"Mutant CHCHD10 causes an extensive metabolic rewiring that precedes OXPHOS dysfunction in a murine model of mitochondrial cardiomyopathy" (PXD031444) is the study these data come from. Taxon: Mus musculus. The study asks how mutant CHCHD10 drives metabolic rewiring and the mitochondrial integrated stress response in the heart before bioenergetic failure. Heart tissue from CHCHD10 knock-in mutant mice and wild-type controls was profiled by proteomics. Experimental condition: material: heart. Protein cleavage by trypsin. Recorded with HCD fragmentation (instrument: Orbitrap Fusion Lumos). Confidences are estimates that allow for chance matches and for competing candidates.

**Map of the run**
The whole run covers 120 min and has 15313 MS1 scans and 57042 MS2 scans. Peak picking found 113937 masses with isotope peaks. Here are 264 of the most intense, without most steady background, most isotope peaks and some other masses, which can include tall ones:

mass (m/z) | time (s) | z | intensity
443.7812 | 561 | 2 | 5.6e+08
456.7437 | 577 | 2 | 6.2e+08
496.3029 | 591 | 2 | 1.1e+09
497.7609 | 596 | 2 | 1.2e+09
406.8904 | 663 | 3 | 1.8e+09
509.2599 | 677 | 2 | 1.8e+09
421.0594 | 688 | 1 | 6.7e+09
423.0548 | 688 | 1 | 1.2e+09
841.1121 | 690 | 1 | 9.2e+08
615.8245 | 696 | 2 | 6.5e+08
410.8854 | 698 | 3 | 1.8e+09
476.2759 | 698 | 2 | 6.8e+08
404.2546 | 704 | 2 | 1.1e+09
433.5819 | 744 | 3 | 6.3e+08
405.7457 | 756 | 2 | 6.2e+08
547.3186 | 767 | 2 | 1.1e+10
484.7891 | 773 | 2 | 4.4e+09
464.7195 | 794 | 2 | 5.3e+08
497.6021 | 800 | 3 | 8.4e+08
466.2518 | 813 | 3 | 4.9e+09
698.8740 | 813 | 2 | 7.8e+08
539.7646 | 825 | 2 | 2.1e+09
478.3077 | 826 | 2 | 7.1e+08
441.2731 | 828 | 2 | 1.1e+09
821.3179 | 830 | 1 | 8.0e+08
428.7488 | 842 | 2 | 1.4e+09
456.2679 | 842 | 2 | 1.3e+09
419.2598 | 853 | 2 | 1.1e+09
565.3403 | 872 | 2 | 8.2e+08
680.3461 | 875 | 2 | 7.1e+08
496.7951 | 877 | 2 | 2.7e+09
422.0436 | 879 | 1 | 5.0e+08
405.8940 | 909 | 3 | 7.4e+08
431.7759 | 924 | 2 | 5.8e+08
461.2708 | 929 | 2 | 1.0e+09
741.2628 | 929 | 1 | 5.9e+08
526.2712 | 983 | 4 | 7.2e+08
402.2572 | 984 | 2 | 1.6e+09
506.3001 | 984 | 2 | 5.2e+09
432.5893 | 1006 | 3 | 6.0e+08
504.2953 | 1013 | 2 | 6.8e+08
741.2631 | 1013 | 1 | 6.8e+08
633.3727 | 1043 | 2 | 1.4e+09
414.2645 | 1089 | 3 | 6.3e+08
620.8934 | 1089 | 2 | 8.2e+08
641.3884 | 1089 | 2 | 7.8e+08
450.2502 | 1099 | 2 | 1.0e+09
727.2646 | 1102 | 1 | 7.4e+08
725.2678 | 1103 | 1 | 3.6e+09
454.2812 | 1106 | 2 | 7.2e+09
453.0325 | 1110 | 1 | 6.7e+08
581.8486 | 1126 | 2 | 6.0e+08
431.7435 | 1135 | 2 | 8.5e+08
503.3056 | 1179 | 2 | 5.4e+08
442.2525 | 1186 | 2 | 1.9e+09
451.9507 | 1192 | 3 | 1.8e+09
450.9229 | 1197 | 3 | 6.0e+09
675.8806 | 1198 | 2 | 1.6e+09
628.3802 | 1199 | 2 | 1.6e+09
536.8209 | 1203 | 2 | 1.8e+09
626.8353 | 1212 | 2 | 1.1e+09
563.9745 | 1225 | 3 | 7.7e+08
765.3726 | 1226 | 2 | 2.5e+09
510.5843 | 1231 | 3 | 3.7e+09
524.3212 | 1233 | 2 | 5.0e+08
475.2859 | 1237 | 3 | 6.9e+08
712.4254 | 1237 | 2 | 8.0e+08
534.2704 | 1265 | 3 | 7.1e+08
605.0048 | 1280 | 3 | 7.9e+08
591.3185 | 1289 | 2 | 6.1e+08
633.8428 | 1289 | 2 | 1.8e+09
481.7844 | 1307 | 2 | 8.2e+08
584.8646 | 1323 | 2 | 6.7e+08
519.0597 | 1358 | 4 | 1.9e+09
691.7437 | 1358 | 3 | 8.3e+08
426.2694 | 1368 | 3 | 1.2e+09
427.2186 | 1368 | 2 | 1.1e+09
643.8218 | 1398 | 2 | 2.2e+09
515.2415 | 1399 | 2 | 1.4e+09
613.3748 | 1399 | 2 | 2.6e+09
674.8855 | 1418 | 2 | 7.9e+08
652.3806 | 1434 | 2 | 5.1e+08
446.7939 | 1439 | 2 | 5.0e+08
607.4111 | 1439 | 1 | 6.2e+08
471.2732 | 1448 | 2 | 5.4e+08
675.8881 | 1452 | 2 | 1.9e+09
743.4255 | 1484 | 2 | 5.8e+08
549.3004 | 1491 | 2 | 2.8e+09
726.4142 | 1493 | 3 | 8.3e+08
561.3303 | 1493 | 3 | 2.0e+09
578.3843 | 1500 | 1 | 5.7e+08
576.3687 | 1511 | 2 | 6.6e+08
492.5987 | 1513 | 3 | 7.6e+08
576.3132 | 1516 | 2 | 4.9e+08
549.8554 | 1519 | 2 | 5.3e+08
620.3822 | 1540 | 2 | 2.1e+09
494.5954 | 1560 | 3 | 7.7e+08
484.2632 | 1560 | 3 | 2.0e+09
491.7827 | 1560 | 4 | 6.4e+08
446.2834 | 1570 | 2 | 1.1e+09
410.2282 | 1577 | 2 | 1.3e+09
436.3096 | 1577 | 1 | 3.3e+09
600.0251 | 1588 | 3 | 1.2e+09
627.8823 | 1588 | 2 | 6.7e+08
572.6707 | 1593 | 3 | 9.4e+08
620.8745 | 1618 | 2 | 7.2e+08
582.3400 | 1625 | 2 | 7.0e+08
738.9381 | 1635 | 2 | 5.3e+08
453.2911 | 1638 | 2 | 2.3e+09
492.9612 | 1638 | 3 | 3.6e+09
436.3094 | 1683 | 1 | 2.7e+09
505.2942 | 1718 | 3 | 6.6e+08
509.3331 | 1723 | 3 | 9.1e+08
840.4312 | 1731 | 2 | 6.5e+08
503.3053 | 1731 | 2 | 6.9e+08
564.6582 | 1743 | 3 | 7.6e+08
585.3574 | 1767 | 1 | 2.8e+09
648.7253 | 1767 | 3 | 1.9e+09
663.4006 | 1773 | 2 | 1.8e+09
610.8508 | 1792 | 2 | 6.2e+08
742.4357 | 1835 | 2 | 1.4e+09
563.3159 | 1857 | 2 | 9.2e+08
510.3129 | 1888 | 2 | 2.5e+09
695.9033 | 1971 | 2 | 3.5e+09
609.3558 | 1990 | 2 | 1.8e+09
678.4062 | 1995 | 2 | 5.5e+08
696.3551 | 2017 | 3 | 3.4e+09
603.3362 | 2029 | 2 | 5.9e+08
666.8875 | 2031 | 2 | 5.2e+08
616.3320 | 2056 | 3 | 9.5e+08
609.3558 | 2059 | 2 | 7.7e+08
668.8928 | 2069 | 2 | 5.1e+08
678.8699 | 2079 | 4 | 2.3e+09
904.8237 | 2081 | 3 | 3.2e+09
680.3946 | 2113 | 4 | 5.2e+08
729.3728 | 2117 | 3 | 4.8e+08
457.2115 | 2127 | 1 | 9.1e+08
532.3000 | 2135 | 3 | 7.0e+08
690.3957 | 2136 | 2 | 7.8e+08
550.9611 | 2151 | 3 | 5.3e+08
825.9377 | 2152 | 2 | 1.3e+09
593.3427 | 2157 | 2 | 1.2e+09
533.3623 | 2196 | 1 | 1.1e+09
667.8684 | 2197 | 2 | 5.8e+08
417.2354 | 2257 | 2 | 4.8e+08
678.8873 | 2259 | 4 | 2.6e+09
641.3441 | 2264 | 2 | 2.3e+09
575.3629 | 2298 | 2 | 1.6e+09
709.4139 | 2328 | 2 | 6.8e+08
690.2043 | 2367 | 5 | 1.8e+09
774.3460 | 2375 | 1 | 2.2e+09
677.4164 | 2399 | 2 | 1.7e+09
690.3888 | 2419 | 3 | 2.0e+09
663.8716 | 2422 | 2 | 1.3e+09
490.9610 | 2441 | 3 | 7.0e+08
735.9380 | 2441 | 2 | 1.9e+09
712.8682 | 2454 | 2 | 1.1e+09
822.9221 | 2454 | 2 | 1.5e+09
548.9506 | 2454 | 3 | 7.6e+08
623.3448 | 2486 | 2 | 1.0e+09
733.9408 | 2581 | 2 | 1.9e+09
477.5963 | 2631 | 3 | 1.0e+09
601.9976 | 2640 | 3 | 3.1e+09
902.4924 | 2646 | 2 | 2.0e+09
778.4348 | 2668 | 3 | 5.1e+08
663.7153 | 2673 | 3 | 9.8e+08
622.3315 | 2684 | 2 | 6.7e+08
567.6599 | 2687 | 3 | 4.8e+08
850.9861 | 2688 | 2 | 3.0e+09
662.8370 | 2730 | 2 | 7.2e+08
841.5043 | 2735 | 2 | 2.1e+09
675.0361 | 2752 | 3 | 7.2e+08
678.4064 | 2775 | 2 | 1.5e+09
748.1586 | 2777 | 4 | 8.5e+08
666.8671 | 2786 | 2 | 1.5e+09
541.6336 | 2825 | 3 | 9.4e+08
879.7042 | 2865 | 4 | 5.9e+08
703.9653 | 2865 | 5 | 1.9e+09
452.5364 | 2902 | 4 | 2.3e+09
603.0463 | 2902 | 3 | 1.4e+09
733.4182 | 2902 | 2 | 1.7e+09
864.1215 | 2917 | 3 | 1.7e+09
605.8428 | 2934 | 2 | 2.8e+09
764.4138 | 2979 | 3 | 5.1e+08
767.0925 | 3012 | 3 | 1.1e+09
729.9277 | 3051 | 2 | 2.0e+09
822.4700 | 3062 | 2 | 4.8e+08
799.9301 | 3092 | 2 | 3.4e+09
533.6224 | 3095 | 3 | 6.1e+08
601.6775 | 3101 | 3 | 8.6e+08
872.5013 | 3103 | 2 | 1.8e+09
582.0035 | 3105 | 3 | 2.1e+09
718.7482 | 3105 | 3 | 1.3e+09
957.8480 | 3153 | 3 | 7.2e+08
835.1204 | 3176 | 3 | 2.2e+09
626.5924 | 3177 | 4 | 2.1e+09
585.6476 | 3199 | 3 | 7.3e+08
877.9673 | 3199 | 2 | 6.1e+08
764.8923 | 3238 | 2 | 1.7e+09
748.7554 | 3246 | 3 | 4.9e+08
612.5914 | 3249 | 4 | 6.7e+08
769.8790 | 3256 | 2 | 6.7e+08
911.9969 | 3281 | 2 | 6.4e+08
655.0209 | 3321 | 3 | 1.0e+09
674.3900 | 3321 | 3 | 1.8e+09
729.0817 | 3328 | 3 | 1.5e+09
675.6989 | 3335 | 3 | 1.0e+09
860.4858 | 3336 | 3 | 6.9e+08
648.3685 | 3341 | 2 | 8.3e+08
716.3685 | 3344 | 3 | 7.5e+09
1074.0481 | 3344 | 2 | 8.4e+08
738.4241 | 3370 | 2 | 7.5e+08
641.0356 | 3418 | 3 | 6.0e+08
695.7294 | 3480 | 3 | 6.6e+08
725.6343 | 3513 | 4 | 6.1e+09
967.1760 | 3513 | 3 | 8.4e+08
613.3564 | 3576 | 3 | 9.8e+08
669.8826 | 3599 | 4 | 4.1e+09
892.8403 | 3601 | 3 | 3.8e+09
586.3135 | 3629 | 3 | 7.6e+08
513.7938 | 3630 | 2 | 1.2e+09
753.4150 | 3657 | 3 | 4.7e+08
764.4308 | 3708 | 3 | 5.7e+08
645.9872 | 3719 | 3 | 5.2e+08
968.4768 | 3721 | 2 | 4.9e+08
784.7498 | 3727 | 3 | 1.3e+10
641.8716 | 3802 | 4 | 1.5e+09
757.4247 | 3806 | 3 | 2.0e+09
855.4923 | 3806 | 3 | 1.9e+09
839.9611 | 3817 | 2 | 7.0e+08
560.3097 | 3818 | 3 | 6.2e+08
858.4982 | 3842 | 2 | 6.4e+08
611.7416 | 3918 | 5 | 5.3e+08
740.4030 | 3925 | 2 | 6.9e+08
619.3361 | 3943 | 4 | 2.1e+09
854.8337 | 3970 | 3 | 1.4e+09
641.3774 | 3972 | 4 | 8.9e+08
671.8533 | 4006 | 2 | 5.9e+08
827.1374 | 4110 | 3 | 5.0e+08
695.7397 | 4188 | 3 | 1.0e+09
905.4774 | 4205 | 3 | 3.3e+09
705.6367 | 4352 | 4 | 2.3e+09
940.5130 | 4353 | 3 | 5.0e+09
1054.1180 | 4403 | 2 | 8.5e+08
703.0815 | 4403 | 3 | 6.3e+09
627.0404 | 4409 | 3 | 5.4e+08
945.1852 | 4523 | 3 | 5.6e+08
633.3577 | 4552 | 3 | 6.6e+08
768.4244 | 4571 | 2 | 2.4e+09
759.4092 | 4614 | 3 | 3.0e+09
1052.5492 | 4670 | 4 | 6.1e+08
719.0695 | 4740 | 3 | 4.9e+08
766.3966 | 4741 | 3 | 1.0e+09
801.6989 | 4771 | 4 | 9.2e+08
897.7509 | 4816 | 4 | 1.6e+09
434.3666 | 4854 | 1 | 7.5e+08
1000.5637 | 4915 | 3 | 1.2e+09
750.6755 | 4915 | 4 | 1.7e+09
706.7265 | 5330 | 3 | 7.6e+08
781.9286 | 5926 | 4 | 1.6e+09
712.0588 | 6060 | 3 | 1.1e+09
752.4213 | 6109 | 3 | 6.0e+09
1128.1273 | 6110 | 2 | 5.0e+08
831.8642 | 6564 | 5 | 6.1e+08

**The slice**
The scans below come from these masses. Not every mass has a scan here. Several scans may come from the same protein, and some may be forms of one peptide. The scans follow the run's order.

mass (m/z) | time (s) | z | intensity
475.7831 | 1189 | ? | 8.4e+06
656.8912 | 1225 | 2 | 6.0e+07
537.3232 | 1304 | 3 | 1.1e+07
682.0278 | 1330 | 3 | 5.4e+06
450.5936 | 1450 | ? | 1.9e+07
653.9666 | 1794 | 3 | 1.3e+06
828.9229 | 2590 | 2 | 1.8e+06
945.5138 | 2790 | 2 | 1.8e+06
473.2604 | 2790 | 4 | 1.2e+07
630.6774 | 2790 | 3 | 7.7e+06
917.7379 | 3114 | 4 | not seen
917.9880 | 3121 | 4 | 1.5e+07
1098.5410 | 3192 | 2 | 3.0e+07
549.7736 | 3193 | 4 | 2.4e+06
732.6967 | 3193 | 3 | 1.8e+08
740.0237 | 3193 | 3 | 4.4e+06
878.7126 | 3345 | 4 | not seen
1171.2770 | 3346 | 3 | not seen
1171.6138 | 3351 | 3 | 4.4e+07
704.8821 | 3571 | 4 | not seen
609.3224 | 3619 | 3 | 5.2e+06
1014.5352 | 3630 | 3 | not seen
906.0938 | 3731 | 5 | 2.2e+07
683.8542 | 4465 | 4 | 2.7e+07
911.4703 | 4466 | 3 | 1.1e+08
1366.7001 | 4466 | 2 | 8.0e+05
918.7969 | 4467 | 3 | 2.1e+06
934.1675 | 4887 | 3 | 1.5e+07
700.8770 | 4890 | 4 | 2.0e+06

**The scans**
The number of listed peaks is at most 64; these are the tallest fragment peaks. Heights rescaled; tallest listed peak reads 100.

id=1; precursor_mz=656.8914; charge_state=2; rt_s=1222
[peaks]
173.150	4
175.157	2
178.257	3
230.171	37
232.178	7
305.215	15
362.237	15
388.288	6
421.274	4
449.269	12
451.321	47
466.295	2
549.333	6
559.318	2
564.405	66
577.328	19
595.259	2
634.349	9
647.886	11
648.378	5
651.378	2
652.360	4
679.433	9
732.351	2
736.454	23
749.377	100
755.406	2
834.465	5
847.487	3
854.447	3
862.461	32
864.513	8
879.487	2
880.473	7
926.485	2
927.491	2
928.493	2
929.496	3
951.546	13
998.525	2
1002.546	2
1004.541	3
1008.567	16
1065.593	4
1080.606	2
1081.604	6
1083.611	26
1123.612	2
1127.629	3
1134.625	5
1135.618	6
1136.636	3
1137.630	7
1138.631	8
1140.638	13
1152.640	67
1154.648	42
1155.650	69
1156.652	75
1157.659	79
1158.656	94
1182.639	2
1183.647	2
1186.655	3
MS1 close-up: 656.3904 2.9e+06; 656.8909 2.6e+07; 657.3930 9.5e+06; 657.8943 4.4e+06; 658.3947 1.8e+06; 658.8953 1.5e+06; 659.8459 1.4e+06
What each peak is:
- 451.321: y1
- 564.405: y2
- 679.433: y3
- 736.454: y4
- 864.513: y5
- 951.546: y6
- 362.237: b1
- 449.269: b2
- 577.328: b3
- 634.349: b4
- 749.377: b5
- 862.461: b6
- 847.487: y5-17
- 559.318: b3-18
- 732.351: b5-17
- 421.274: a2
- 549.333: a3
- 834.465: a6
- 647.886: prec-18(2+)
- 648.378: prec-17(2+)
- 305.215: tag ion
Assignment: (tmtpro)-GSQGDIK(tmtpro)
Reliability: 99%
Protein: PDZ and LIM domain protein 5 (Pdlim5, Q8CI51)

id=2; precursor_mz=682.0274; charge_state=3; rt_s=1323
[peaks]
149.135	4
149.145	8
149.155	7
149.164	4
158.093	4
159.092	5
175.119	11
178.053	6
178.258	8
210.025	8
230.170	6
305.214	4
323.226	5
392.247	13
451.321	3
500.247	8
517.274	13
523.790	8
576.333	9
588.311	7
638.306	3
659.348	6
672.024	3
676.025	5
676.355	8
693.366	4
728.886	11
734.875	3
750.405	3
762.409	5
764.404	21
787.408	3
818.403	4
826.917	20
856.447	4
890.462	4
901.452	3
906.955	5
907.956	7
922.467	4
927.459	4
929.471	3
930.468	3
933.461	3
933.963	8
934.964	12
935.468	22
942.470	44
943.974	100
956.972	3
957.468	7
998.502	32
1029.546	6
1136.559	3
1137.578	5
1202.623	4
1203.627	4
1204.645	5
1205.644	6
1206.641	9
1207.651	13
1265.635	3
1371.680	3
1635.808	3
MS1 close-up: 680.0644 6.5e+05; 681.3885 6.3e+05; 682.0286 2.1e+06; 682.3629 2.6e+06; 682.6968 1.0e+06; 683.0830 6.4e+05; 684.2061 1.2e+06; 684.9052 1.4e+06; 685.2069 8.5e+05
What each peak is:
- 175.119: y1
- 517.274: y5
- 588.311: y6
- 659.348: y7
- 787.408: y8
- 901.452: y9
- 998.502: y10
- 734.875: y13(2+)
- 826.917: y15(2+)
- 392.247: b1
- 576.333: b3
- 762.409: b4
- 890.462: b5
- 523.790: b6(2+)
- 693.366: b9(2+)
- 728.886: b10(2+)
- 764.404: b11(2+)
- 856.447: b13(2+)
- 158.093: y1-17
- 500.247: y5-17
- 1137.578: y11-17
- 1265.635: y12-17
- 1635.808: y15-17
- 818.403: y15-17(2+)
- 1029.546: b6-17
- 676.025: prec-18(3+)
- 676.355: prec-17(3+)
- 159.092: immonium W
- 305.214: tag ion
Assignment: (tmtpro)-SPSWQRPNQAAPSTGR
Reliability: 99%
Protein: PDZ and LIM domain protein 5 (Pdlim5, Q8CI51)

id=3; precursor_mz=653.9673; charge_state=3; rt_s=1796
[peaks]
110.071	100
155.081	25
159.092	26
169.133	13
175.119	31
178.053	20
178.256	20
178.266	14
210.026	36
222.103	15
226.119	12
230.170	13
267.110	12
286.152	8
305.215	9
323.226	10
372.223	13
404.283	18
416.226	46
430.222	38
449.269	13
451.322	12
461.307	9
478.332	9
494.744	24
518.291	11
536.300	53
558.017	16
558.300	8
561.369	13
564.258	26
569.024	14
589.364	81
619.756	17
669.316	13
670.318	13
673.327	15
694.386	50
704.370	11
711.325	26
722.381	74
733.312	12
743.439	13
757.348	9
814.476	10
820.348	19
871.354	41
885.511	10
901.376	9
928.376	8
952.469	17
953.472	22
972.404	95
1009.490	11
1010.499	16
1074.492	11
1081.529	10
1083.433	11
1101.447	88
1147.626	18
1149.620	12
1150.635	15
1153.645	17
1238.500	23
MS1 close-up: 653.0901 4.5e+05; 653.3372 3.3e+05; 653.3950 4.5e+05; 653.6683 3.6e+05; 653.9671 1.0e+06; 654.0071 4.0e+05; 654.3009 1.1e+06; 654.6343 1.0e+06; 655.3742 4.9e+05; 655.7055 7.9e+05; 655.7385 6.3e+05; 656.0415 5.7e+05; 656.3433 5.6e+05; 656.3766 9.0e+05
What each peak is:
- 175.119: y1
- 564.258: y4
- 711.325: y5
- 871.354: y6
- 972.404: y7
- 1101.447: y8
- 1238.500: y9
- 619.756: y9(2+)
- 449.269: b2
- 536.300: b3
- 722.381: b4
- 430.222: b5(2+)
- 494.744: b6(2+)
- 286.152: y2-17
- 1083.433: y8-18
- 518.291: b3-18
- 704.370: b4-18
- 820.348: b11-18(2+)
- 694.386: a4
- 267.110: HE internal
- 110.071: immonium H
- 159.092: immonium W
- 305.215: tag ion
Assignment: (tmtpro)-GSSWHETC(cam)FTC(cam)QR
Reliability: 99%
Protein: Four and a half LIM domains protein 2 (Fhl2, O70433)

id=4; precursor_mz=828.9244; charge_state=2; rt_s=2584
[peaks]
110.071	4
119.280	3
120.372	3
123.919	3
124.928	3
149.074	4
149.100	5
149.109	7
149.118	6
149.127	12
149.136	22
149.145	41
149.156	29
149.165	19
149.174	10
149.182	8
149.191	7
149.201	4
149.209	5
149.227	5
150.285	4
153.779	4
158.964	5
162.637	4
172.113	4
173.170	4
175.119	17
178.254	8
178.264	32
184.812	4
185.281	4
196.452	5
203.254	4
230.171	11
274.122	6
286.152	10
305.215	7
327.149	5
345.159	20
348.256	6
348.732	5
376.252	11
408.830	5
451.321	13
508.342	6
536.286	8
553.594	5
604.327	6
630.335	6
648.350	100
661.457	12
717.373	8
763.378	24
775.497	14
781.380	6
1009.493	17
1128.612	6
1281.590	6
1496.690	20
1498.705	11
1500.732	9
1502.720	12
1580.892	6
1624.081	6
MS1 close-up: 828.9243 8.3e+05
What each peak is:
- 175.119: y1
- 648.350: y5
- 763.378: y6
- 1281.590: y11
- 376.252: b1
- 536.286: b2
- 781.380: b5
- 1009.493: b7
- 286.152: y2-17
- 630.335: y5-18
- 348.256: a1
- 305.215: tag ion
Assignment: (tmtpro)-AC(cam)TGSLN(deam)MTLQR
Reliability: 99%
Protein: PDZ and LIM domain protein 5 (Pdlim5, Q8CI51)

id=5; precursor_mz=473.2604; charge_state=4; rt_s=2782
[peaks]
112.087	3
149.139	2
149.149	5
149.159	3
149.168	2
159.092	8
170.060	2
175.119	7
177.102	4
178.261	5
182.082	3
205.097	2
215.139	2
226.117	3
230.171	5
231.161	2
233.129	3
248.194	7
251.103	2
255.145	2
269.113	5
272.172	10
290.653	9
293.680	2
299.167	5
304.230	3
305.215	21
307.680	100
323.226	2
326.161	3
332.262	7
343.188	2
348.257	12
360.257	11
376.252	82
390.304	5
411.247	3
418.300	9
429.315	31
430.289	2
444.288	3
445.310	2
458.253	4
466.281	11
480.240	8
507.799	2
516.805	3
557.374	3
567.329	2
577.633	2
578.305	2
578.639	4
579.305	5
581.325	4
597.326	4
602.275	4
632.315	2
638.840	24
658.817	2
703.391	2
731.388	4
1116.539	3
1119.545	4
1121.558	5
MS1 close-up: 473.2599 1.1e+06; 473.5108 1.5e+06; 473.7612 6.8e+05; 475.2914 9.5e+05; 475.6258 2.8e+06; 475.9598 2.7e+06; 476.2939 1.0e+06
What each peak is:
- 175.119: y1
- 272.172: y2
- 307.680: y4(2+)
- 480.240: y7(2+)
- 602.275: y9(2+)
- 658.817: y10(2+)
- 231.161: b1(2+)
- 466.281: b5(2+)
- 516.805: b6(2+)
- 581.325: b7(2+)
- 638.840: b8(2+)
- 255.145: y2-17
- 411.247: y3-17
- 597.326: y4-17
- 299.167: y4-17(2+)
- 557.374: b2-17
- 507.799: b6-18(2+)
- 343.188: WR internal
- 112.087: immonium R-17
- 159.092: immonium W
- 305.215: tag ion
Assignment: (tmtpro)-RLIEDTEDWRPR
Reliability: 99%
Protein: PDZ and LIM domain protein 5 (Pdlim5, Q8CI51)

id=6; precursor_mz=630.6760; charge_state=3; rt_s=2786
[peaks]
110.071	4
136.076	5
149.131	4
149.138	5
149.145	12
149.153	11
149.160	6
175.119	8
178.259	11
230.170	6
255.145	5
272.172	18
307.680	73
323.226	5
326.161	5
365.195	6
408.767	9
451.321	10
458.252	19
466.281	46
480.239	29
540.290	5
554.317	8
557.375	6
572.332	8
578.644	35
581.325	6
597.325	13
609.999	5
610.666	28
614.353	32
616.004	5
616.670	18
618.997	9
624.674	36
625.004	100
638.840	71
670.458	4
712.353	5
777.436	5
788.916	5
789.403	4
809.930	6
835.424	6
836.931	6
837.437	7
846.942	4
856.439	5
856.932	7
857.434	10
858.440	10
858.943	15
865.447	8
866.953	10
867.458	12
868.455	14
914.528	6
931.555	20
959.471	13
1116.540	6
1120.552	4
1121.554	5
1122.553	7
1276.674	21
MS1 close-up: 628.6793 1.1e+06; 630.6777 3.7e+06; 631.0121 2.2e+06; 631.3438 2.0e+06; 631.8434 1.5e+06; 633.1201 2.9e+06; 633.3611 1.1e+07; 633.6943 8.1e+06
Same neutral mass as scan 5, in a different charge state and at about the same time. Shared peaks include scan 5's b5(2+), b7(2+), b8(2+), y1, y2, y4(2+) and y7(2+).
What each peak is:
- 175.119: y1
- 272.172: y2
- 614.353: y4
- 307.680: y4(2+)
- 365.195: y5(2+)
- 959.471: y7
- 480.239: y7(2+)
- 408.767: b4(2+)
- 931.555: b5
- 466.281: b5(2+)
- 581.325: b7(2+)
- 1276.674: b8
- 638.840: b8(2+)
- 809.930: b10(2+)
- 255.145: y2-17
- 597.325: y4-17
- 712.353: y5-17
- 557.375: b2-17
- 670.458: b3-17
- 914.528: b5-17
- 624.674: prec-18(3+)
- 625.004: prec-17(3+)
Assignment: (tmtpro)-RLIEDTEDWRPR
Reliability: 99%
Protein: PDZ and LIM domain protein 5 (Pdlim5, Q8CI51)

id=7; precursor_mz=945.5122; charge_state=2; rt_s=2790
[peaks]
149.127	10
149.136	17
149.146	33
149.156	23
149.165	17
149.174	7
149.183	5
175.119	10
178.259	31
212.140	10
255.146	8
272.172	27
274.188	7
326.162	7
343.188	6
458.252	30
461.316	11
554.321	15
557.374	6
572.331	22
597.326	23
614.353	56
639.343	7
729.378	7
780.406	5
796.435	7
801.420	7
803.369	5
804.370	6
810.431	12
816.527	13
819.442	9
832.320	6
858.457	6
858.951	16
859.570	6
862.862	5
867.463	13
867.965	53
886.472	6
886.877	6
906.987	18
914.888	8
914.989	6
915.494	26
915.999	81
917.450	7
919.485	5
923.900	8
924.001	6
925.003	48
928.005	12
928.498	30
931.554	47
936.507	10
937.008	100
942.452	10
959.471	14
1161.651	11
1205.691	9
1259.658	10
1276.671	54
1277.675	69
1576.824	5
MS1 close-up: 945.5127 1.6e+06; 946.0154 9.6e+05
Same neutral mass as scan 6, in a different charge state and at about the same time. Recurring here: scan 6's b5, b8, y1, y2, y4 and y7.
What each peak is:
- 175.119: y1
- 272.172: y2
- 614.353: y4
- 729.378: y5
- 959.471: y7
- 461.316: b1
- 816.527: b4
- 931.554: b5
- 1161.651: b7
- 1276.671: b8
- 858.457: b11(2+)
- 255.146: y2-17
- 597.326: y4-17
- 942.452: y7-17
- 557.374: b2-17
- 801.420: b10-17(2+)
- 936.507: prec-18(2+)
- 1277.675: b8 M+1
Assignment: (tmtpro)-RLIEDTEDWRPR
Reliability: 99%
Protein: PDZ and LIM domain protein 5 (Pdlim5, Q8CI51)

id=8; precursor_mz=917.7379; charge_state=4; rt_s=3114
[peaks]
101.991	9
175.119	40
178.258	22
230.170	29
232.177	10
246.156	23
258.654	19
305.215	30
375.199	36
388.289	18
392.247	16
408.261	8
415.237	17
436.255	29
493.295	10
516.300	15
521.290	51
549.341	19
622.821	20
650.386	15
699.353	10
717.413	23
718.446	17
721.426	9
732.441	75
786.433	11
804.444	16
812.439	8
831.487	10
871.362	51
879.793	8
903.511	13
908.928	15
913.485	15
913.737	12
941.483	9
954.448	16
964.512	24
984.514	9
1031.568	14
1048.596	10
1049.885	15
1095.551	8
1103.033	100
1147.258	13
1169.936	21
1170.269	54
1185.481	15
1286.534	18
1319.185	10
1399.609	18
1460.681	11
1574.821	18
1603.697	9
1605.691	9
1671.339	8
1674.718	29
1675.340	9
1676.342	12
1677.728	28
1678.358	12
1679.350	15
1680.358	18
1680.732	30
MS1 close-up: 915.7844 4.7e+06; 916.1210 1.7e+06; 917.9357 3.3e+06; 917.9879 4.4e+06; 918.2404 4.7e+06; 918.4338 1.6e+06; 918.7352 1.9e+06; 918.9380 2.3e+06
What each peak is:
- 175.119: y1
- 516.300: y4
- 258.654: y4(2+)
- 415.237: y7(2+)
- 622.821: y11(2+)
- 954.448: y17(2+)
- 1103.033: y20(2+)
- 1319.185: y21(2+)
- 879.793: y21(3+)
- 984.514: y24(3+)
- 1049.885: y26(3+)
- 392.247: b1
- 521.290: b2
- 717.413: b4
- 804.444: b5
- 903.511: b6
- 1031.568: b7
- 732.441: b8(2+)
- 831.487: b10(2+)
- 699.353: y6-17
- 812.439: y7-17
- 941.483: y8-17
- 786.433: b5-18
- 493.295: a2
- 913.485: prec-17(4+)
- 305.215: tag ion
- 913.737: prec-17(4+) M+1
Assignment: (tmtpro)-SEPVSVQK(tmtpro)PTVTSVC(cam)SESAQELAEGQRR
Reliability: 99%
Protein: a variant or close relative of PDZ and LIM domain protein 5 (Pdlim5, Q8CI51)
Probable second peptide in the scan: (tmtpro)-MLTAQDMSYDEAR, 2+, precursor 917.94. Ions: y2 246.156, y3 375.199, b2 549.341, b3 650.386, b4 721.426, y7 871.362, b6 964.512, b7 1095.551, y10 1185.481, y11 1286.534, y12 1399.609, b10 1460.681

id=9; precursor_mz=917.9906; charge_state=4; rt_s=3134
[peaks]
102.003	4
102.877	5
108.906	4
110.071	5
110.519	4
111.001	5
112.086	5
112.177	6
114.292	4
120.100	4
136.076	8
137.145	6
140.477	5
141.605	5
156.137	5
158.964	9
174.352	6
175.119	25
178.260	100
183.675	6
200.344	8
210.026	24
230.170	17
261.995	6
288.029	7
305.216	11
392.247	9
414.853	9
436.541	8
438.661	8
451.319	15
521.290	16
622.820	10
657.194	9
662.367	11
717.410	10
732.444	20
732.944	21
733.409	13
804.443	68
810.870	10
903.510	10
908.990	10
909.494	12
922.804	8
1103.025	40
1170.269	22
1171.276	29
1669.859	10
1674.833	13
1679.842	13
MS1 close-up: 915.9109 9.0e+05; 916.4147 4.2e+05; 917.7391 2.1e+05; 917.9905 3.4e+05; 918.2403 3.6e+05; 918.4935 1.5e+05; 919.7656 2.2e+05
What each peak is:
- 175.119: y1
- 622.820: y11(2+)
- 810.870: y14(2+)
- 1103.025: y20(2+)
- 392.247: b1
- 521.290: b2
- 717.410: b4
- 804.443: b5
- 903.510: b6
- 732.444: b8(2+)
- 112.086: immonium R-17
- 305.216: tag ion
- 732.944: b8(2+) M+1
Assignment: (tmtpro)-SEPVSVQK(tmtpro)PTVTSVC(cam)SESAQELAEGQRR at M+1
Reliability: 90%
Protein: a variant or close relative of PDZ and LIM domain protein 5 (Pdlim5, Q8CI51)

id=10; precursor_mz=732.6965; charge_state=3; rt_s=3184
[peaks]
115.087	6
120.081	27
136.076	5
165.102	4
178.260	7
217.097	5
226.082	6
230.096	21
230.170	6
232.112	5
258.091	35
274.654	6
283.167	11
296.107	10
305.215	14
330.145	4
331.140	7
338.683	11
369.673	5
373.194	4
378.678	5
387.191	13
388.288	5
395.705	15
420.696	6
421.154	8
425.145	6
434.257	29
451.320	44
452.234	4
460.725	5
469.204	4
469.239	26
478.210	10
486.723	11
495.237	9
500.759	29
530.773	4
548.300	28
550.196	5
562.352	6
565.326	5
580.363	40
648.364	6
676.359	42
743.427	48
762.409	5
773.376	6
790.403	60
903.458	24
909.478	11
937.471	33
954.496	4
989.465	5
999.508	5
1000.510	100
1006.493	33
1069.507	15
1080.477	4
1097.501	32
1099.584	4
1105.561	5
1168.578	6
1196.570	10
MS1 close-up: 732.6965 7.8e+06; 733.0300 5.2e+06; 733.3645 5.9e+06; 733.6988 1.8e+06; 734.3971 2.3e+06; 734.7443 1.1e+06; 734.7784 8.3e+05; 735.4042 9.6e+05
What each peak is:
- 451.320: y1
- 580.363: y2
- 743.427: y3
- 903.458: y4
- 452.234: y4(2+)
- 1000.510: y5
- 500.759: y5(2+)
- 1099.584: y6
- 434.257: b1
- 548.300: b2
- 676.359: b3
- 790.403: b4
- 937.471: b5
- 1097.501: b6
- 1196.570: b7
- 562.352: y2-18
- 773.376: b4-17
- 1080.477: b6-17
- 648.364: a3
- 762.409: a4
- 909.478: a5
- 1069.507: a6
- 1168.578: a7
- 230.096: PC(cam)-28 internal
- 258.091: PC(cam) internal
- 421.154: PC(cam)Y internal
- 550.196: PC(cam)YE internal
- 120.081: immonium F
- 136.076: immonium Y
- 305.215: tag ion
Assignment: (tmtpro)-ENQNFC(cam)VPC(cam)YEK(tmtpro)
Reliability: 99%
Protein: Four and a half LIM domains protein 2 (Fhl2, O70433)

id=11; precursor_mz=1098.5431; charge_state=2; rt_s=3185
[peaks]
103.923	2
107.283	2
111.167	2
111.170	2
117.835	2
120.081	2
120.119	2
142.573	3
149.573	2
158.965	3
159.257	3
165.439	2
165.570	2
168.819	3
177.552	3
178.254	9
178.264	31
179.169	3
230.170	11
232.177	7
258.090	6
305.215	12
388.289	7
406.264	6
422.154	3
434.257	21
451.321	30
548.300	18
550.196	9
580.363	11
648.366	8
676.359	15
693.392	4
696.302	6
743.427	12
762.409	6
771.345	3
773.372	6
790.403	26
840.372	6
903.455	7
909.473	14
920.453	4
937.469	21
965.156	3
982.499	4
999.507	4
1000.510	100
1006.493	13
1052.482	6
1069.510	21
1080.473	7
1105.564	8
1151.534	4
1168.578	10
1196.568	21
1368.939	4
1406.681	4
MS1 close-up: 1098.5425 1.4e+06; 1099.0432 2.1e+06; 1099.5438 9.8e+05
The same neutral mass as scan 10, at another charge and at about the same time. Shared peaks include that scan's b4, b5, b7, y1, y2, y3, y4 and y5.
What each peak is:
- 451.321: y1
- 580.363: y2
- 743.427: y3
- 903.455: y4
- 1000.510: y5
- 1406.681: y8
- 434.257: b1
- 548.300: b2
- 676.359: b3
- 790.403: b4
- 937.469: b5
- 1196.568: b7
- 982.499: y5-18
- 773.372: b4-17
- 920.453: b5-17
- 1080.473: b6-17
- 406.264: a1
- 648.366: a3
- 762.409: a4
- 909.473: a5
- 1168.578: a7
- 258.090: PC(cam) internal
- 550.196: PC(cam)YE internal
- 120.081: immonium F
- 305.215: tag ion
Assignment: (tmtpro)-ENQNFC(cam)VPC(cam)YEK(tmtpro)
Reliability: 99%
Protein: Four and a half LIM domains protein 2 (Fhl2, O70433)

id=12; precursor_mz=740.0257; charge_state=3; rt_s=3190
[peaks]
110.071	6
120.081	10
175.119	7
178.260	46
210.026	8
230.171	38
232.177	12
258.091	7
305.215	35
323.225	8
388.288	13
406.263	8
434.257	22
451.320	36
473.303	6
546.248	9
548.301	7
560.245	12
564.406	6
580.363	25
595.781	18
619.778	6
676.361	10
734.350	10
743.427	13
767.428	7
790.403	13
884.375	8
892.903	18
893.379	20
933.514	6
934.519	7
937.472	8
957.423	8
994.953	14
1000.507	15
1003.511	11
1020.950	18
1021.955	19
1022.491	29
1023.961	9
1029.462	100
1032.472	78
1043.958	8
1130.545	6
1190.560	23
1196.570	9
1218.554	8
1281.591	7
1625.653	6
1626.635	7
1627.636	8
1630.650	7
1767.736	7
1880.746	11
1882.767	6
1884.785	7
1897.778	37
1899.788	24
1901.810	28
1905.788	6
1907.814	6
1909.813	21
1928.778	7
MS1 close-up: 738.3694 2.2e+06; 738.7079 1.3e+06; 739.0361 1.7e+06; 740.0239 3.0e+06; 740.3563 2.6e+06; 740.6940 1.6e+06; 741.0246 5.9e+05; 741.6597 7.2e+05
What each peak is: no assignments
Assignment: unknown

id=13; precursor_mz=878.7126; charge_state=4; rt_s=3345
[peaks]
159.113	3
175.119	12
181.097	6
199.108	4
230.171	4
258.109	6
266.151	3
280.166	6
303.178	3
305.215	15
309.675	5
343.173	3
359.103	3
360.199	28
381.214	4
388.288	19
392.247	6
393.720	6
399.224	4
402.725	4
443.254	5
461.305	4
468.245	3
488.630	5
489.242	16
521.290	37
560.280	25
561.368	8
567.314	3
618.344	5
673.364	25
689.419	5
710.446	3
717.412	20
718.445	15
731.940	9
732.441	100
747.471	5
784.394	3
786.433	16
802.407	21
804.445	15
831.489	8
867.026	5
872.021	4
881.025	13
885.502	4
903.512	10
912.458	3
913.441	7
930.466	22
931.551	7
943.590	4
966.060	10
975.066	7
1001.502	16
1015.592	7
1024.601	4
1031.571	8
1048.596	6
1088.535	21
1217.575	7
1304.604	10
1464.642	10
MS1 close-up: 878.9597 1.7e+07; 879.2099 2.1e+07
Compared with scan 8, this peptide measures about 156.10 Da lighter. Recurring here: scan 8's b2, b4, b5, b6, b7, b8(2+), b10(2+) and y1. Shifted by that mass: that scan's y4 to 360.199 (y3 here).
What each peak is:
- 175.119: y1
- 303.178: y2
- 360.199: y3
- 489.242: y4
- 560.280: y5
- 673.364: y6
- 802.407: y7
- 930.466: y8
- 1001.502: y9
- 1088.535: y10
- 1217.575: y11
- 1304.604: y12
- 1464.642: y13
- 392.247: b1
- 521.290: b2
- 618.344: b3
- 717.412: b4
- 804.445: b5
- 903.512: b6
- 1031.571: b7
- 732.441: b8(2+)
- 831.489: b10(2+)
- 881.025: b11(2+)
- 931.551: b12(2+)
- 975.066: b13(2+)
- 1024.601: b14(2+)
- 343.173: y3-17
- 784.394: y7-18
- 912.458: y8-18
- 913.441: y8-17
- 786.433: b5-18
- 885.502: b6-18
- 872.021: b11-18(2+)
- 966.060: b13-18(2+)
- 1015.592: b14-18(2+)
- 689.419: a4
- 181.097: PT-18 internal
- 199.108: PT internal
- 258.109: QE internal
- 399.224: PTVT internal
- 561.368: QK(tmtpro) internal
- 747.471: SVQK(tmtpro) internal
- 943.590: PVSVQK(tmtpro) internal
- 305.215: tag ion
Assignment: (tmtpro)-SEPVSVQK(tmtpro)PTVTSVC(cam)SESAQELAEGQR
Reliability: 99%
Protein: a variant or close relative of PDZ and LIM domain protein 5 (Pdlim5, Q8CI51)

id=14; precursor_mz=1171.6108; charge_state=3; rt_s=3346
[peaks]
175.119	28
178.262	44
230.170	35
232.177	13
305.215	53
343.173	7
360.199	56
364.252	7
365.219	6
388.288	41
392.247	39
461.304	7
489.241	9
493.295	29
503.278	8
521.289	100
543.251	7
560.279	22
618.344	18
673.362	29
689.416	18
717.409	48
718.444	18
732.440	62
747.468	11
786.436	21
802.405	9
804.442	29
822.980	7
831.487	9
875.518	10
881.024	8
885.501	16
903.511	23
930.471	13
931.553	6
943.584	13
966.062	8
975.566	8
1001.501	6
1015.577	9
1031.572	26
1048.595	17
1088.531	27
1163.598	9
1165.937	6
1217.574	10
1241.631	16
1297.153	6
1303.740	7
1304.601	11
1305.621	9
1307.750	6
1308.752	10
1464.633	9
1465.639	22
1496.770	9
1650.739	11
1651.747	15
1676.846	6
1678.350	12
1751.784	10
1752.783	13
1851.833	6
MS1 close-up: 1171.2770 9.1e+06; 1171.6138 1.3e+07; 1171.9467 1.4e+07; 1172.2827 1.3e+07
What each peak is:
- 175.119: y1
- 360.199: y3
- 489.241: y4
- 560.279: y5
- 673.362: y6
- 802.405: y7
- 930.471: y8
- 1001.501: y9
- 1088.531: y10
- 1217.574: y11
- 1304.601: y12
- 1464.633: y13
- 1650.739: y15
- 1751.784: y16
- 392.247: b1
- 521.289: b2
- 618.344: b3
- 717.409: b4
- 804.442: b5
- 903.511: b6
- 1031.572: b7
- 732.440: b8(2+)
- 831.487: b10(2+)
- 881.024: b11(2+)
- 931.553: b12(2+)
- 343.173: y3-17
- 543.251: y5-17
- 503.278: b2-18
- 786.436: b5-18
- 885.501: b6-18
- 822.980: b10-17(2+)
- 966.062: b13-18(2+)
- 364.252: a1
- 493.295: a2
- 689.416: a4
- 875.518: a6
- 747.468: SVQK(tmtpro) internal
- 943.584: PVSVQK(tmtpro) internal
- 305.215: tag ion
- 1465.639: y13 M+1
- 1651.747: y15 M+1
- 1752.783: y16 M+1
Assignment: (tmtpro)-SEPVSVQK(tmtpro)PTVTSVC(cam)SESAQELAEGQR at M+1
Reliability: 65%
Runners-up: other - 35%
Protein: a variant or close relative of PDZ and LIM domain protein 5 (Pdlim5, Q8CI51), if the peptide is right

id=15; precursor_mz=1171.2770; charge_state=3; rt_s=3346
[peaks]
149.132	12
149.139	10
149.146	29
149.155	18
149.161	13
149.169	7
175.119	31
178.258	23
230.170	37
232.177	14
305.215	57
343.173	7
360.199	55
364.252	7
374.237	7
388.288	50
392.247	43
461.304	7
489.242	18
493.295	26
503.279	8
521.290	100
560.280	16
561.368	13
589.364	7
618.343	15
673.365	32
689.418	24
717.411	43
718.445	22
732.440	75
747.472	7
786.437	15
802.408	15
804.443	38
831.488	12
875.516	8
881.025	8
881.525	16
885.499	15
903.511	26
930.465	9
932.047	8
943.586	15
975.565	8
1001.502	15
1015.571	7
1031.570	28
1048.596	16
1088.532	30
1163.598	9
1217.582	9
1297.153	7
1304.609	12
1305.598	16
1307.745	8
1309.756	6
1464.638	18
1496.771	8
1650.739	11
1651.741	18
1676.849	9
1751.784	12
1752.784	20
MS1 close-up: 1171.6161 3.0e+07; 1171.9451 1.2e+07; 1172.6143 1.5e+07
The same neutral mass as scan 13, at another charge and at about the same time. The peaks in common include scan 13's y6, y7, y8, y9, y10, y11, y12 and y13.
What each peak is:
- 175.119: y1
- 360.199: y3
- 489.242: y4
- 560.280: y5
- 673.365: y6
- 802.408: y7
- 930.465: y8
- 1001.502: y9
- 1088.532: y10
- 1217.582: y11
- 1304.609: y12
- 1464.638: y13
- 1650.739: y15
- 1751.784: y16
- 392.247: b1
- 521.290: b2
- 618.343: b3
- 717.411: b4
- 804.443: b5
- 903.511: b6
- 1031.570: b7
- 732.440: b8(2+)
- 831.488: b10(2+)
- 881.025: b11(2+)
- 343.173: y3-17
- 503.279: b2-18
- 786.437: b5-18
- 885.499: b6-18
- 364.252: a1
- 493.295: a2
- 689.418: a4
- 875.516: a6
- 561.368: QK(tmtpro) internal
- 747.472: SVQK(tmtpro) internal
- 943.586: PVSVQK(tmtpro) internal
- 305.215: tag ion
- 881.525: b11(2+) M+1
- 1651.741: y15 M+1
- 1752.784: y16 M+1
Assignment: (tmtpro)-SEPVSVQK(tmtpro)PTVTSVC(cam)SESAQELAEGQR
Reliability: 99%
Protein: a variant or close relative of PDZ and LIM domain protein 5 (Pdlim5, Q8CI51)

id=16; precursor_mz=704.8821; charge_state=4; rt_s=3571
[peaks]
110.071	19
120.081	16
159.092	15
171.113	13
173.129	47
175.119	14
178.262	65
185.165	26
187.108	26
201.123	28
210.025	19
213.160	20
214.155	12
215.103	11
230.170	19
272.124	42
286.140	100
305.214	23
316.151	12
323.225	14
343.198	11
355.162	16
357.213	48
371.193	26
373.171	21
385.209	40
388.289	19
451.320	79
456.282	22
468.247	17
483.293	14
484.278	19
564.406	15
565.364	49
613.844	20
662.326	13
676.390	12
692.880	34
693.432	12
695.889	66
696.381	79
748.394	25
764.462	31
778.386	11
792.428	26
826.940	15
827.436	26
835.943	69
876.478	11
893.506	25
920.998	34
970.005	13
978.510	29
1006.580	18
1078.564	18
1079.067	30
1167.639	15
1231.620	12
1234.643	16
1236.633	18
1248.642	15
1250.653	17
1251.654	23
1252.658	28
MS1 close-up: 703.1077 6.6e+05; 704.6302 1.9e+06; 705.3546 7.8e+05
What each peak is:
- 451.320: y1
- 565.364: y2
- 764.462: y4
- 893.506: y5
- 1006.580: y6
- 171.113: b2
- 286.140: b3
- 385.209: b4
- 484.278: b5
- 676.390: y3-17
- 876.478: y5-17
- 613.844: y8-18(2+)
- 357.213: a4
- 456.282: a5
- 272.124: GDV internal
- 316.151: SID internal
- 371.193: GDVV internal
- 373.171: SIDG internal
- 110.071: immonium H
- 305.214: tag ion
Assignment: IGDVVLSIDGISAQGM(ox)THLEAQNK(tmtpro)
Reliability: 70%
Runners-up: IGDVVLSIDGISAQGMTH(ox)LEAQNK(tmtpro) - 15%
The doubt is over which residue is modified.
Protein: PDZ and LIM domain protein 5 (Pdlim5, Q8CI51)

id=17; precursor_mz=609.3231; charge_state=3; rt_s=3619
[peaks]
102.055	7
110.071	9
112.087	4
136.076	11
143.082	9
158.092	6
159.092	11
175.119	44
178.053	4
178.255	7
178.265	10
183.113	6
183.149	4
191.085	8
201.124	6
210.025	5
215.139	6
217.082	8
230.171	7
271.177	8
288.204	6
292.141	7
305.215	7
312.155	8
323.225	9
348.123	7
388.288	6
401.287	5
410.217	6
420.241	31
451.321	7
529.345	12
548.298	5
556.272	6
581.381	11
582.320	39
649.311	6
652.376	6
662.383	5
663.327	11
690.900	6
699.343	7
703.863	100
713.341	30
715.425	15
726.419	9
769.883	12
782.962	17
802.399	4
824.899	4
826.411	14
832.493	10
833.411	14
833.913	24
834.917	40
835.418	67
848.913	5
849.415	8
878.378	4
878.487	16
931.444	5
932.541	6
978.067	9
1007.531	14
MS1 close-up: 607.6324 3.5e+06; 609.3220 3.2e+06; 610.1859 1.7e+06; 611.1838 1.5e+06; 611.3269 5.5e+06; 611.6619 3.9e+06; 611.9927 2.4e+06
What each peak is:
- 175.119: y1
- 288.204: y2
- 401.287: y3
- 529.345: y4
- 715.425: y5
- 878.487: y6
- 1007.531: y7
- 582.320: y8(2+)
- 703.863: y11(2+)
- 420.241: b1
- 548.298: b3
- 663.327: b4
- 410.217: b5(2+)
- 556.272: b7(2+)
- 649.311: b8(2+)
- 713.341: b9(2+)
- 769.883: b10(2+)
- 158.092: y1-17
- 271.177: y2-17
- 802.399: b5-17
- 931.444: b6-17
- 102.055: immonium E
- 112.087: immonium R-17
- 136.076: immonium Y
- 159.092: immonium W
- 305.215: tag ion
Assignment: (tmtpro)-DAGDREYWQLLR
Reliability: 99%
Protein: Transcobalamin-2 (Tcn2, O88968)

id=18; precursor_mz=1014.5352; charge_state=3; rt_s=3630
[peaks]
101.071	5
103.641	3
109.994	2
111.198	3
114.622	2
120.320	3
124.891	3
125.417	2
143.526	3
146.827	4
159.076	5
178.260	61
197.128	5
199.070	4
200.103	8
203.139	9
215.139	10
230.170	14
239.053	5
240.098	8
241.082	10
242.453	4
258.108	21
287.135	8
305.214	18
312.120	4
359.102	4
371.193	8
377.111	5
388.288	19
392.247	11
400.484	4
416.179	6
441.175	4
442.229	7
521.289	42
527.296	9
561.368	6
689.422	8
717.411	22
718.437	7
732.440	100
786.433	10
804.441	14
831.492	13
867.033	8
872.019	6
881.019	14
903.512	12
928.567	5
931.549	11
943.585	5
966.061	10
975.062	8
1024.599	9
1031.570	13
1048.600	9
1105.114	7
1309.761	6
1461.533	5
Compared with scan 15, this peptide measures about 470.23 Da lighter. Shared peaks include scan 15's b2, b4, b5, b6, b7, b8(2+), b10(2+) and b11(2+). Shifted by that mass: scan 15's y6 to 203.139 (y2 here).
What each peak is:
- 203.139: y2
- 392.247: b1
- 521.289: b2
- 717.411: b4
- 804.441: b5
- 903.512: b6
- 1031.570: b7
- 732.440: b8(2+)
- 831.492: b10(2+)
- 881.019: b11(2+)
- 931.549: b12(2+)
- 975.062: b13(2+)
- 1024.599: b14(2+)
- 442.229: y4-18
- 786.433: b5-18
- 872.019: b11-18(2+)
- 966.061: b13-18(2+)
- 159.076: SA internal
- 197.128: PV internal
- 200.103: AQ internal
- 240.098: QE-18 internal
- 258.108: QE internal
- 287.135: SAQ internal
- 359.102: C(cam)SE-18 internal
- 371.193: QEL internal
- 377.111: C(cam)SE internal
- 416.179: ESAQ internal
- 561.368: QK(tmtpro) internal
- 943.585: PVSVQK(tmtpro) internal
- 101.071: immonium Q
- 305.214: tag ion
Assignment: (tmtpro)-SEPVSVQK(tmtpro)PTVTSVC(cam)SESAQELA
Reliability: 99%
Protein: a variant or close relative of PDZ and LIM domain protein 5 (Pdlim5, Q8CI51)

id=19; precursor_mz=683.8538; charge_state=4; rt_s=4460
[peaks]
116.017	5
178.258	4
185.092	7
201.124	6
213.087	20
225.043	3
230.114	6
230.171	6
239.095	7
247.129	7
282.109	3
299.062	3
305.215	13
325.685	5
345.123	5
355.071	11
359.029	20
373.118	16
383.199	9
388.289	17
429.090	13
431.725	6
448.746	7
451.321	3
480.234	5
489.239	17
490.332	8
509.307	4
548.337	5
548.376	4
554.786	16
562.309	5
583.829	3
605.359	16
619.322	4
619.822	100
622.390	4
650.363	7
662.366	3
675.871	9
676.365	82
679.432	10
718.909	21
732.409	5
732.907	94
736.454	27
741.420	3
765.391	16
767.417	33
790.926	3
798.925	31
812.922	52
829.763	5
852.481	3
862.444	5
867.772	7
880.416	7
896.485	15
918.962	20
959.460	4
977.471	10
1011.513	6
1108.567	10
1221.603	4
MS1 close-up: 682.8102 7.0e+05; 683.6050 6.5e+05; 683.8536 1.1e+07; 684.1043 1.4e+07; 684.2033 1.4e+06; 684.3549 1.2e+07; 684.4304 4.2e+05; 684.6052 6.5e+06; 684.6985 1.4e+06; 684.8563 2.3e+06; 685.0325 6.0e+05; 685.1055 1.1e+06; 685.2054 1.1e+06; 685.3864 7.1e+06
What each peak is:
- 247.129: y2
- 679.432: y3
- 736.454: y4
- 896.485: y5
- 448.746: y5(2+)
- 1011.513: y6
- 1108.567: y7
- 554.786: y7(2+)
- 509.307: b2
- 622.390: b3
- 852.481: b5
- 562.309: b7(2+)
- 619.822: b8(2+)
- 676.365: b9(2+)
- 732.907: b10(2+)
- 812.922: b11(2+)
- 918.962: b13(2+)
- 867.772: b17(3+)
- 1221.603: b8-17
- 185.092: PD-28 internal
- 213.087: PD internal
- 373.118: C(cam)PD internal
- 490.332: GK(tmtpro) internal
- 548.337: K(tmtpro)D internal
- 605.359: GK(tmtpro)D internal
- 650.363: C(cam)GK(tmtpro) internal
- 765.391: DC(cam)GK(tmtpro) internal
- 862.444: PDC(cam)GK(tmtpro) internal
- 977.471: PDC(cam)GK(tmtpro)D internal
- 305.215: tag ion
Assignment: (tmtpro)-GFLTERDDILC(cam)PDC(cam)GK(tmtpro)DI
Reliability: 99%
Protein: Four and a half LIM domains protein 2 (Fhl2, O70433)

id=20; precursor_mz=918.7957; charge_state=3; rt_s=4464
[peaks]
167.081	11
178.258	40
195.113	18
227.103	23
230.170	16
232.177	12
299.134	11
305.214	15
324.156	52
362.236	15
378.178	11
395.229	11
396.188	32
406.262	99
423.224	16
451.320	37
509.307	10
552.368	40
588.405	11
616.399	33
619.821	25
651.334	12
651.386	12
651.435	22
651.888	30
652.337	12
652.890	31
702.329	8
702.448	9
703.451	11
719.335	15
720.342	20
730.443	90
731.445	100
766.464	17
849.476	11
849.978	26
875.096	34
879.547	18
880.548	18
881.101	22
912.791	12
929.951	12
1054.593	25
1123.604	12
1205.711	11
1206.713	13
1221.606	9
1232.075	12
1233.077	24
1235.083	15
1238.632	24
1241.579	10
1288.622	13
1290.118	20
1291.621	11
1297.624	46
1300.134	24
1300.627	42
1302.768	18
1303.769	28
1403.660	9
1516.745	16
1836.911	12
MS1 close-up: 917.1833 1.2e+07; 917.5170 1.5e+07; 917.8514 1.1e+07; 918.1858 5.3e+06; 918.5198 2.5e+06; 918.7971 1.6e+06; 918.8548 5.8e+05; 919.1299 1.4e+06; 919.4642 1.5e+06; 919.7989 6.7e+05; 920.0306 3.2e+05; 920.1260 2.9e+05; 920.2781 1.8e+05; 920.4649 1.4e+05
What each peak is:
- 1403.660: y9
- 702.329: y9(2+)
- 1516.745: y10
- 362.236: b1
- 509.307: b2
- 1123.604: b7
- 1238.632: b8
- 619.821: b8(2+)
- 929.951: b13(2+)
- 1221.606: b8-17
- 912.791: prec-18(3+)
- 305.214: tag ion
Assignment: (tmtpro)-GFLTERDDILC(cam)PDC(cam)GK(tmtpro)DI with a sodium ion in place of a proton (+21.982 Da); the site is not settled
Reliability: 40%
Runners-up: other - 60%
Protein: Four and a half LIM domains protein 2 (Fhl2, O70433), if the peptide is right

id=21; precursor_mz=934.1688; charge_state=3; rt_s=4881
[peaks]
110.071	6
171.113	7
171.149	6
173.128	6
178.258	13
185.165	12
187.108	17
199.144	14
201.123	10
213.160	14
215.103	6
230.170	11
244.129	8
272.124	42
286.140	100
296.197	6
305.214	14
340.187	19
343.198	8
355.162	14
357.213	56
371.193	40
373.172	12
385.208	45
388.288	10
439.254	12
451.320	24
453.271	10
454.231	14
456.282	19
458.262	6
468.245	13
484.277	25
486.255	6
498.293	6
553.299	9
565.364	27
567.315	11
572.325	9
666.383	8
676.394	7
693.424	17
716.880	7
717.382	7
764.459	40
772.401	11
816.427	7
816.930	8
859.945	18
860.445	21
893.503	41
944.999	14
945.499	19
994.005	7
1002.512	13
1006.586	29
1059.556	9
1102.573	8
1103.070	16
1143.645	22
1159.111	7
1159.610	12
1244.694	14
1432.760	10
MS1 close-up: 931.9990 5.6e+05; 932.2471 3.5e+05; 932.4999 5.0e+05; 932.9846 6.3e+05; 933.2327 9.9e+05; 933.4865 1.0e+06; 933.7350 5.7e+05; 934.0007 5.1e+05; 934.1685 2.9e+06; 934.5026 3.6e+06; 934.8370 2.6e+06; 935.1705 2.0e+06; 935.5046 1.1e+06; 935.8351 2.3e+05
What each peak is:
- 451.320: y1
- 565.364: y2
- 693.424: y3
- 764.459: y4
- 893.503: y5
- 1006.586: y6
- 1143.645: y7
- 572.325: y7(2+)
- 1244.694: y8
- 1432.760: y10
- 716.880: y10(2+)
- 816.427: y12(2+)
- 859.945: y13(2+)
- 944.999: y15(2+)
- 1002.512: y16(2+)
- 1102.573: y18(2+)
- 1159.111: y19(2+)
- 171.113: b2
- 286.140: b3
- 385.208: b4
- 484.277: b5
- 676.394: y3-17
- 772.401: y11-17(2+)
- 994.005: y16-17(2+)
- 666.383: b7-18
- 945.499: b19-18(2+)
- 357.213: a4
- 456.282: a5
- 171.149: VV-28 internal
- 173.128: LS-28 internal
- 185.165: VL-28 internal
- 187.108: DV-28 internal
- 199.144: VV internal
- 201.123: LS internal
- 213.160: VL internal
- 215.103: DV internal
- 272.124: GDV internal
- 371.193: GDVV internal
- 373.172: SIDG internal
- 110.071: immonium H
- 305.214: tag ion
- 717.382: y10(2+) M+1
- 816.930: y12(2+) M+1
- 860.445: y13(2+) M+1
- 1103.070: y18(2+) M+1
- 1159.610: y19(2+) M+1
Assignment: IGDVVLSIDGISAQGMTHLEAQNK(tmtpro)
Reliability: 99%
Protein: PDZ and LIM domain protein 5 (Pdlim5, Q8CI51)

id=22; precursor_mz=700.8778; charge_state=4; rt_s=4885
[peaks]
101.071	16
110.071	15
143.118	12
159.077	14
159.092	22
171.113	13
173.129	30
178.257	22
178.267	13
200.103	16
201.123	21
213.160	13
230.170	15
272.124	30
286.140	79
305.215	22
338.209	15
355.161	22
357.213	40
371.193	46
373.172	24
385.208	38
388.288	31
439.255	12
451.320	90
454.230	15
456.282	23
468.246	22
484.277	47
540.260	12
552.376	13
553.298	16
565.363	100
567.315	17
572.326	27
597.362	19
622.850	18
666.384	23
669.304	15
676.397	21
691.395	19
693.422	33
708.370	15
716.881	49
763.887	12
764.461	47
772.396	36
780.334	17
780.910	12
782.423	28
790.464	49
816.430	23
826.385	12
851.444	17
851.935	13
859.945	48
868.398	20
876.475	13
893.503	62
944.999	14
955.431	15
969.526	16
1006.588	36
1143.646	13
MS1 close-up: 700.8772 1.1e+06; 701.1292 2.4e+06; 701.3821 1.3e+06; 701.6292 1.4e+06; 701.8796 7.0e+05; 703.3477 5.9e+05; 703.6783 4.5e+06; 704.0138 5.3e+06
Same neutral mass as scan 21, at another charge and at about the same time. The peaks in common include scan 21's y5, y6, y7, y7(2+), y10(2+), y12(2+), y13(2+) and y15(2+).
What each peak is:
- 451.320: y1
- 565.363: y2
- 693.422: y3
- 764.461: y4
- 893.503: y5
- 1006.588: y6
- 1143.646: y7
- 572.326: y7(2+)
- 622.850: y8(2+)
- 716.881: y10(2+)
- 780.910: y11(2+)
- 816.430: y12(2+)
- 859.945: y13(2+)
- 944.999: y15(2+)
- 171.113: b2
- 286.140: b3
- 385.208: b4
- 484.277: b5
- 597.362: b6
- 969.526: b10
- 676.397: y3-17
- 876.475: y5-17
- 708.370: y10-17(2+)
- 772.396: y11-17(2+)
- 666.384: b7-18
- 143.118: a2
- 357.213: a4
- 456.282: a5
- 159.077: SA internal
- 173.129: LS-28 internal
- 200.103: AQ internal
- 201.123: LS internal
- 213.160: VL internal
- 272.124: GDV internal
- 371.193: GDVV internal
- 373.172: SIDG internal
- 101.071: immonium Q
- 110.071: immonium H
- 305.215: tag ion
Assignment: IGDVVLSIDGISAQGMTHLEAQNK(tmtpro)
Reliability: 99%
Protein: PDZ and LIM domain protein 5 (Pdlim5, Q8CI51)

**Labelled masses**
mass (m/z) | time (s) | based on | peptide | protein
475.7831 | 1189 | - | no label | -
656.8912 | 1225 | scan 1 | (tmtpro)-GSQGDIK(tmtpro) | Pdlim5
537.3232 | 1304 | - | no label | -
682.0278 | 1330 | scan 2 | (tmtpro)-SPSWQRPNQAAPSTGR | Pdlim5
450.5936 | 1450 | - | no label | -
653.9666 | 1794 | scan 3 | (tmtpro)-GSSWHETC(cam)FTC(cam)QR | Fhl2
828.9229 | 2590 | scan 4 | (tmtpro)-AC(cam)TGSLN(deam)MTLQR | Pdlim5
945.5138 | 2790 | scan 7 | (tmtpro)-RLIEDTEDWRPR | Pdlim5
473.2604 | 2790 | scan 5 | (tmtpro)-RLIEDTEDWRPR | Pdlim5
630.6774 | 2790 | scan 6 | (tmtpro)-RLIEDTEDWRPR | Pdlim5
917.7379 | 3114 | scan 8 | (tmtpro)-SEPVSVQK(tmtpro)PTVTSVC(cam)SESAQELAEGQRR | a variant or close relative of Pdlim5
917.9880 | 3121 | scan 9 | (tmtpro)-SEPVSVQK(tmtpro)PTVTSVC(cam)SESAQELAEGQRR at M+1 | a variant or close relative of Pdlim5
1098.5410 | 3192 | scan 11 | (tmtpro)-ENQNFC(cam)VPC(cam)YEK(tmtpro) | Fhl2
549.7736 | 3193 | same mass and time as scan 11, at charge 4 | (tmtpro)-ENQNFC(cam)VPC(cam)YEK(tmtpro) | Fhl2
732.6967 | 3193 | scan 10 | (tmtpro)-ENQNFC(cam)VPC(cam)YEK(tmtpro) | Fhl2
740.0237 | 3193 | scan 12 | no label | -
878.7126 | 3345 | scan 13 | (tmtpro)-SEPVSVQK(tmtpro)PTVTSVC(cam)SESAQELAEGQR | a variant or close relative of Pdlim5
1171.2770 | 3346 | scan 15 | (tmtpro)-SEPVSVQK(tmtpro)PTVTSVC(cam)SESAQELAEGQR | a variant or close relative of Pdlim5
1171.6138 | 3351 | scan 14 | (tmtpro)-SEPVSVQK(tmtpro)PTVTSVC(cam)SESAQELAEGQR at M+1 (uncertain) | a variant or close relative of Pdlim5, if the peptide is right
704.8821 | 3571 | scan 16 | IGDVVLSIDGISAQGM(ox)THLEAQNK(tmtpro) (site uncertain) | Pdlim5
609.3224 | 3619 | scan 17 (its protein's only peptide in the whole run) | (tmtpro)-DAGDREYWQLLR | Tcn2 (rests on one peptide)
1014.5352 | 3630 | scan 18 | (tmtpro)-SEPVSVQK(tmtpro)PTVTSVC(cam)SESAQELA | a variant or close relative of Pdlim5
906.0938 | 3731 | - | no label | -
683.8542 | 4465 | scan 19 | (tmtpro)-GFLTERDDILC(cam)PDC(cam)GK(tmtpro)DI | Fhl2
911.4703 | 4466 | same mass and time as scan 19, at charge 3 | (tmtpro)-GFLTERDDILC(cam)PDC(cam)GK(tmtpro)DI | Fhl2
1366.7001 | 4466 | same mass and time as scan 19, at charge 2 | (tmtpro)-GFLTERDDILC(cam)PDC(cam)GK(tmtpro)DI | Fhl2
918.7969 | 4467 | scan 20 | (tmtpro)-GFLTERDDILC(cam)PDC(cam)GK(tmtpro)DI, carrying a sodium ion in place of a proton (+21.982 Da) at an undetermined site (only a guess) | Fhl2, if the peptide is right
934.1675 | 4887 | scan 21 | IGDVVLSIDGISAQGMTHLEAQNK(tmtpro) | Pdlim5
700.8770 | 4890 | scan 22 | IGDVVLSIDGISAQGMTHLEAQNK(tmtpro) | Pdlim5

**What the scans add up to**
- Scans 1, 2, 4, 5, 6, 7, 8, 9, 13, 15, 16, 18, 21 and 22: 8 peptides of PDZ and LIM domain protein 5 (Pdlim5, Q8CI51) or of its close relatives. Scan 14 may belong here too.
- Scans 3, 10, 11 and 19: 3 peptides of Four and a half LIM domains protein 2 (Fhl2, O70433). These scans cover residues 119-131, 145-156 and 262-279 of its 279 residues. Scan 20 may belong here too.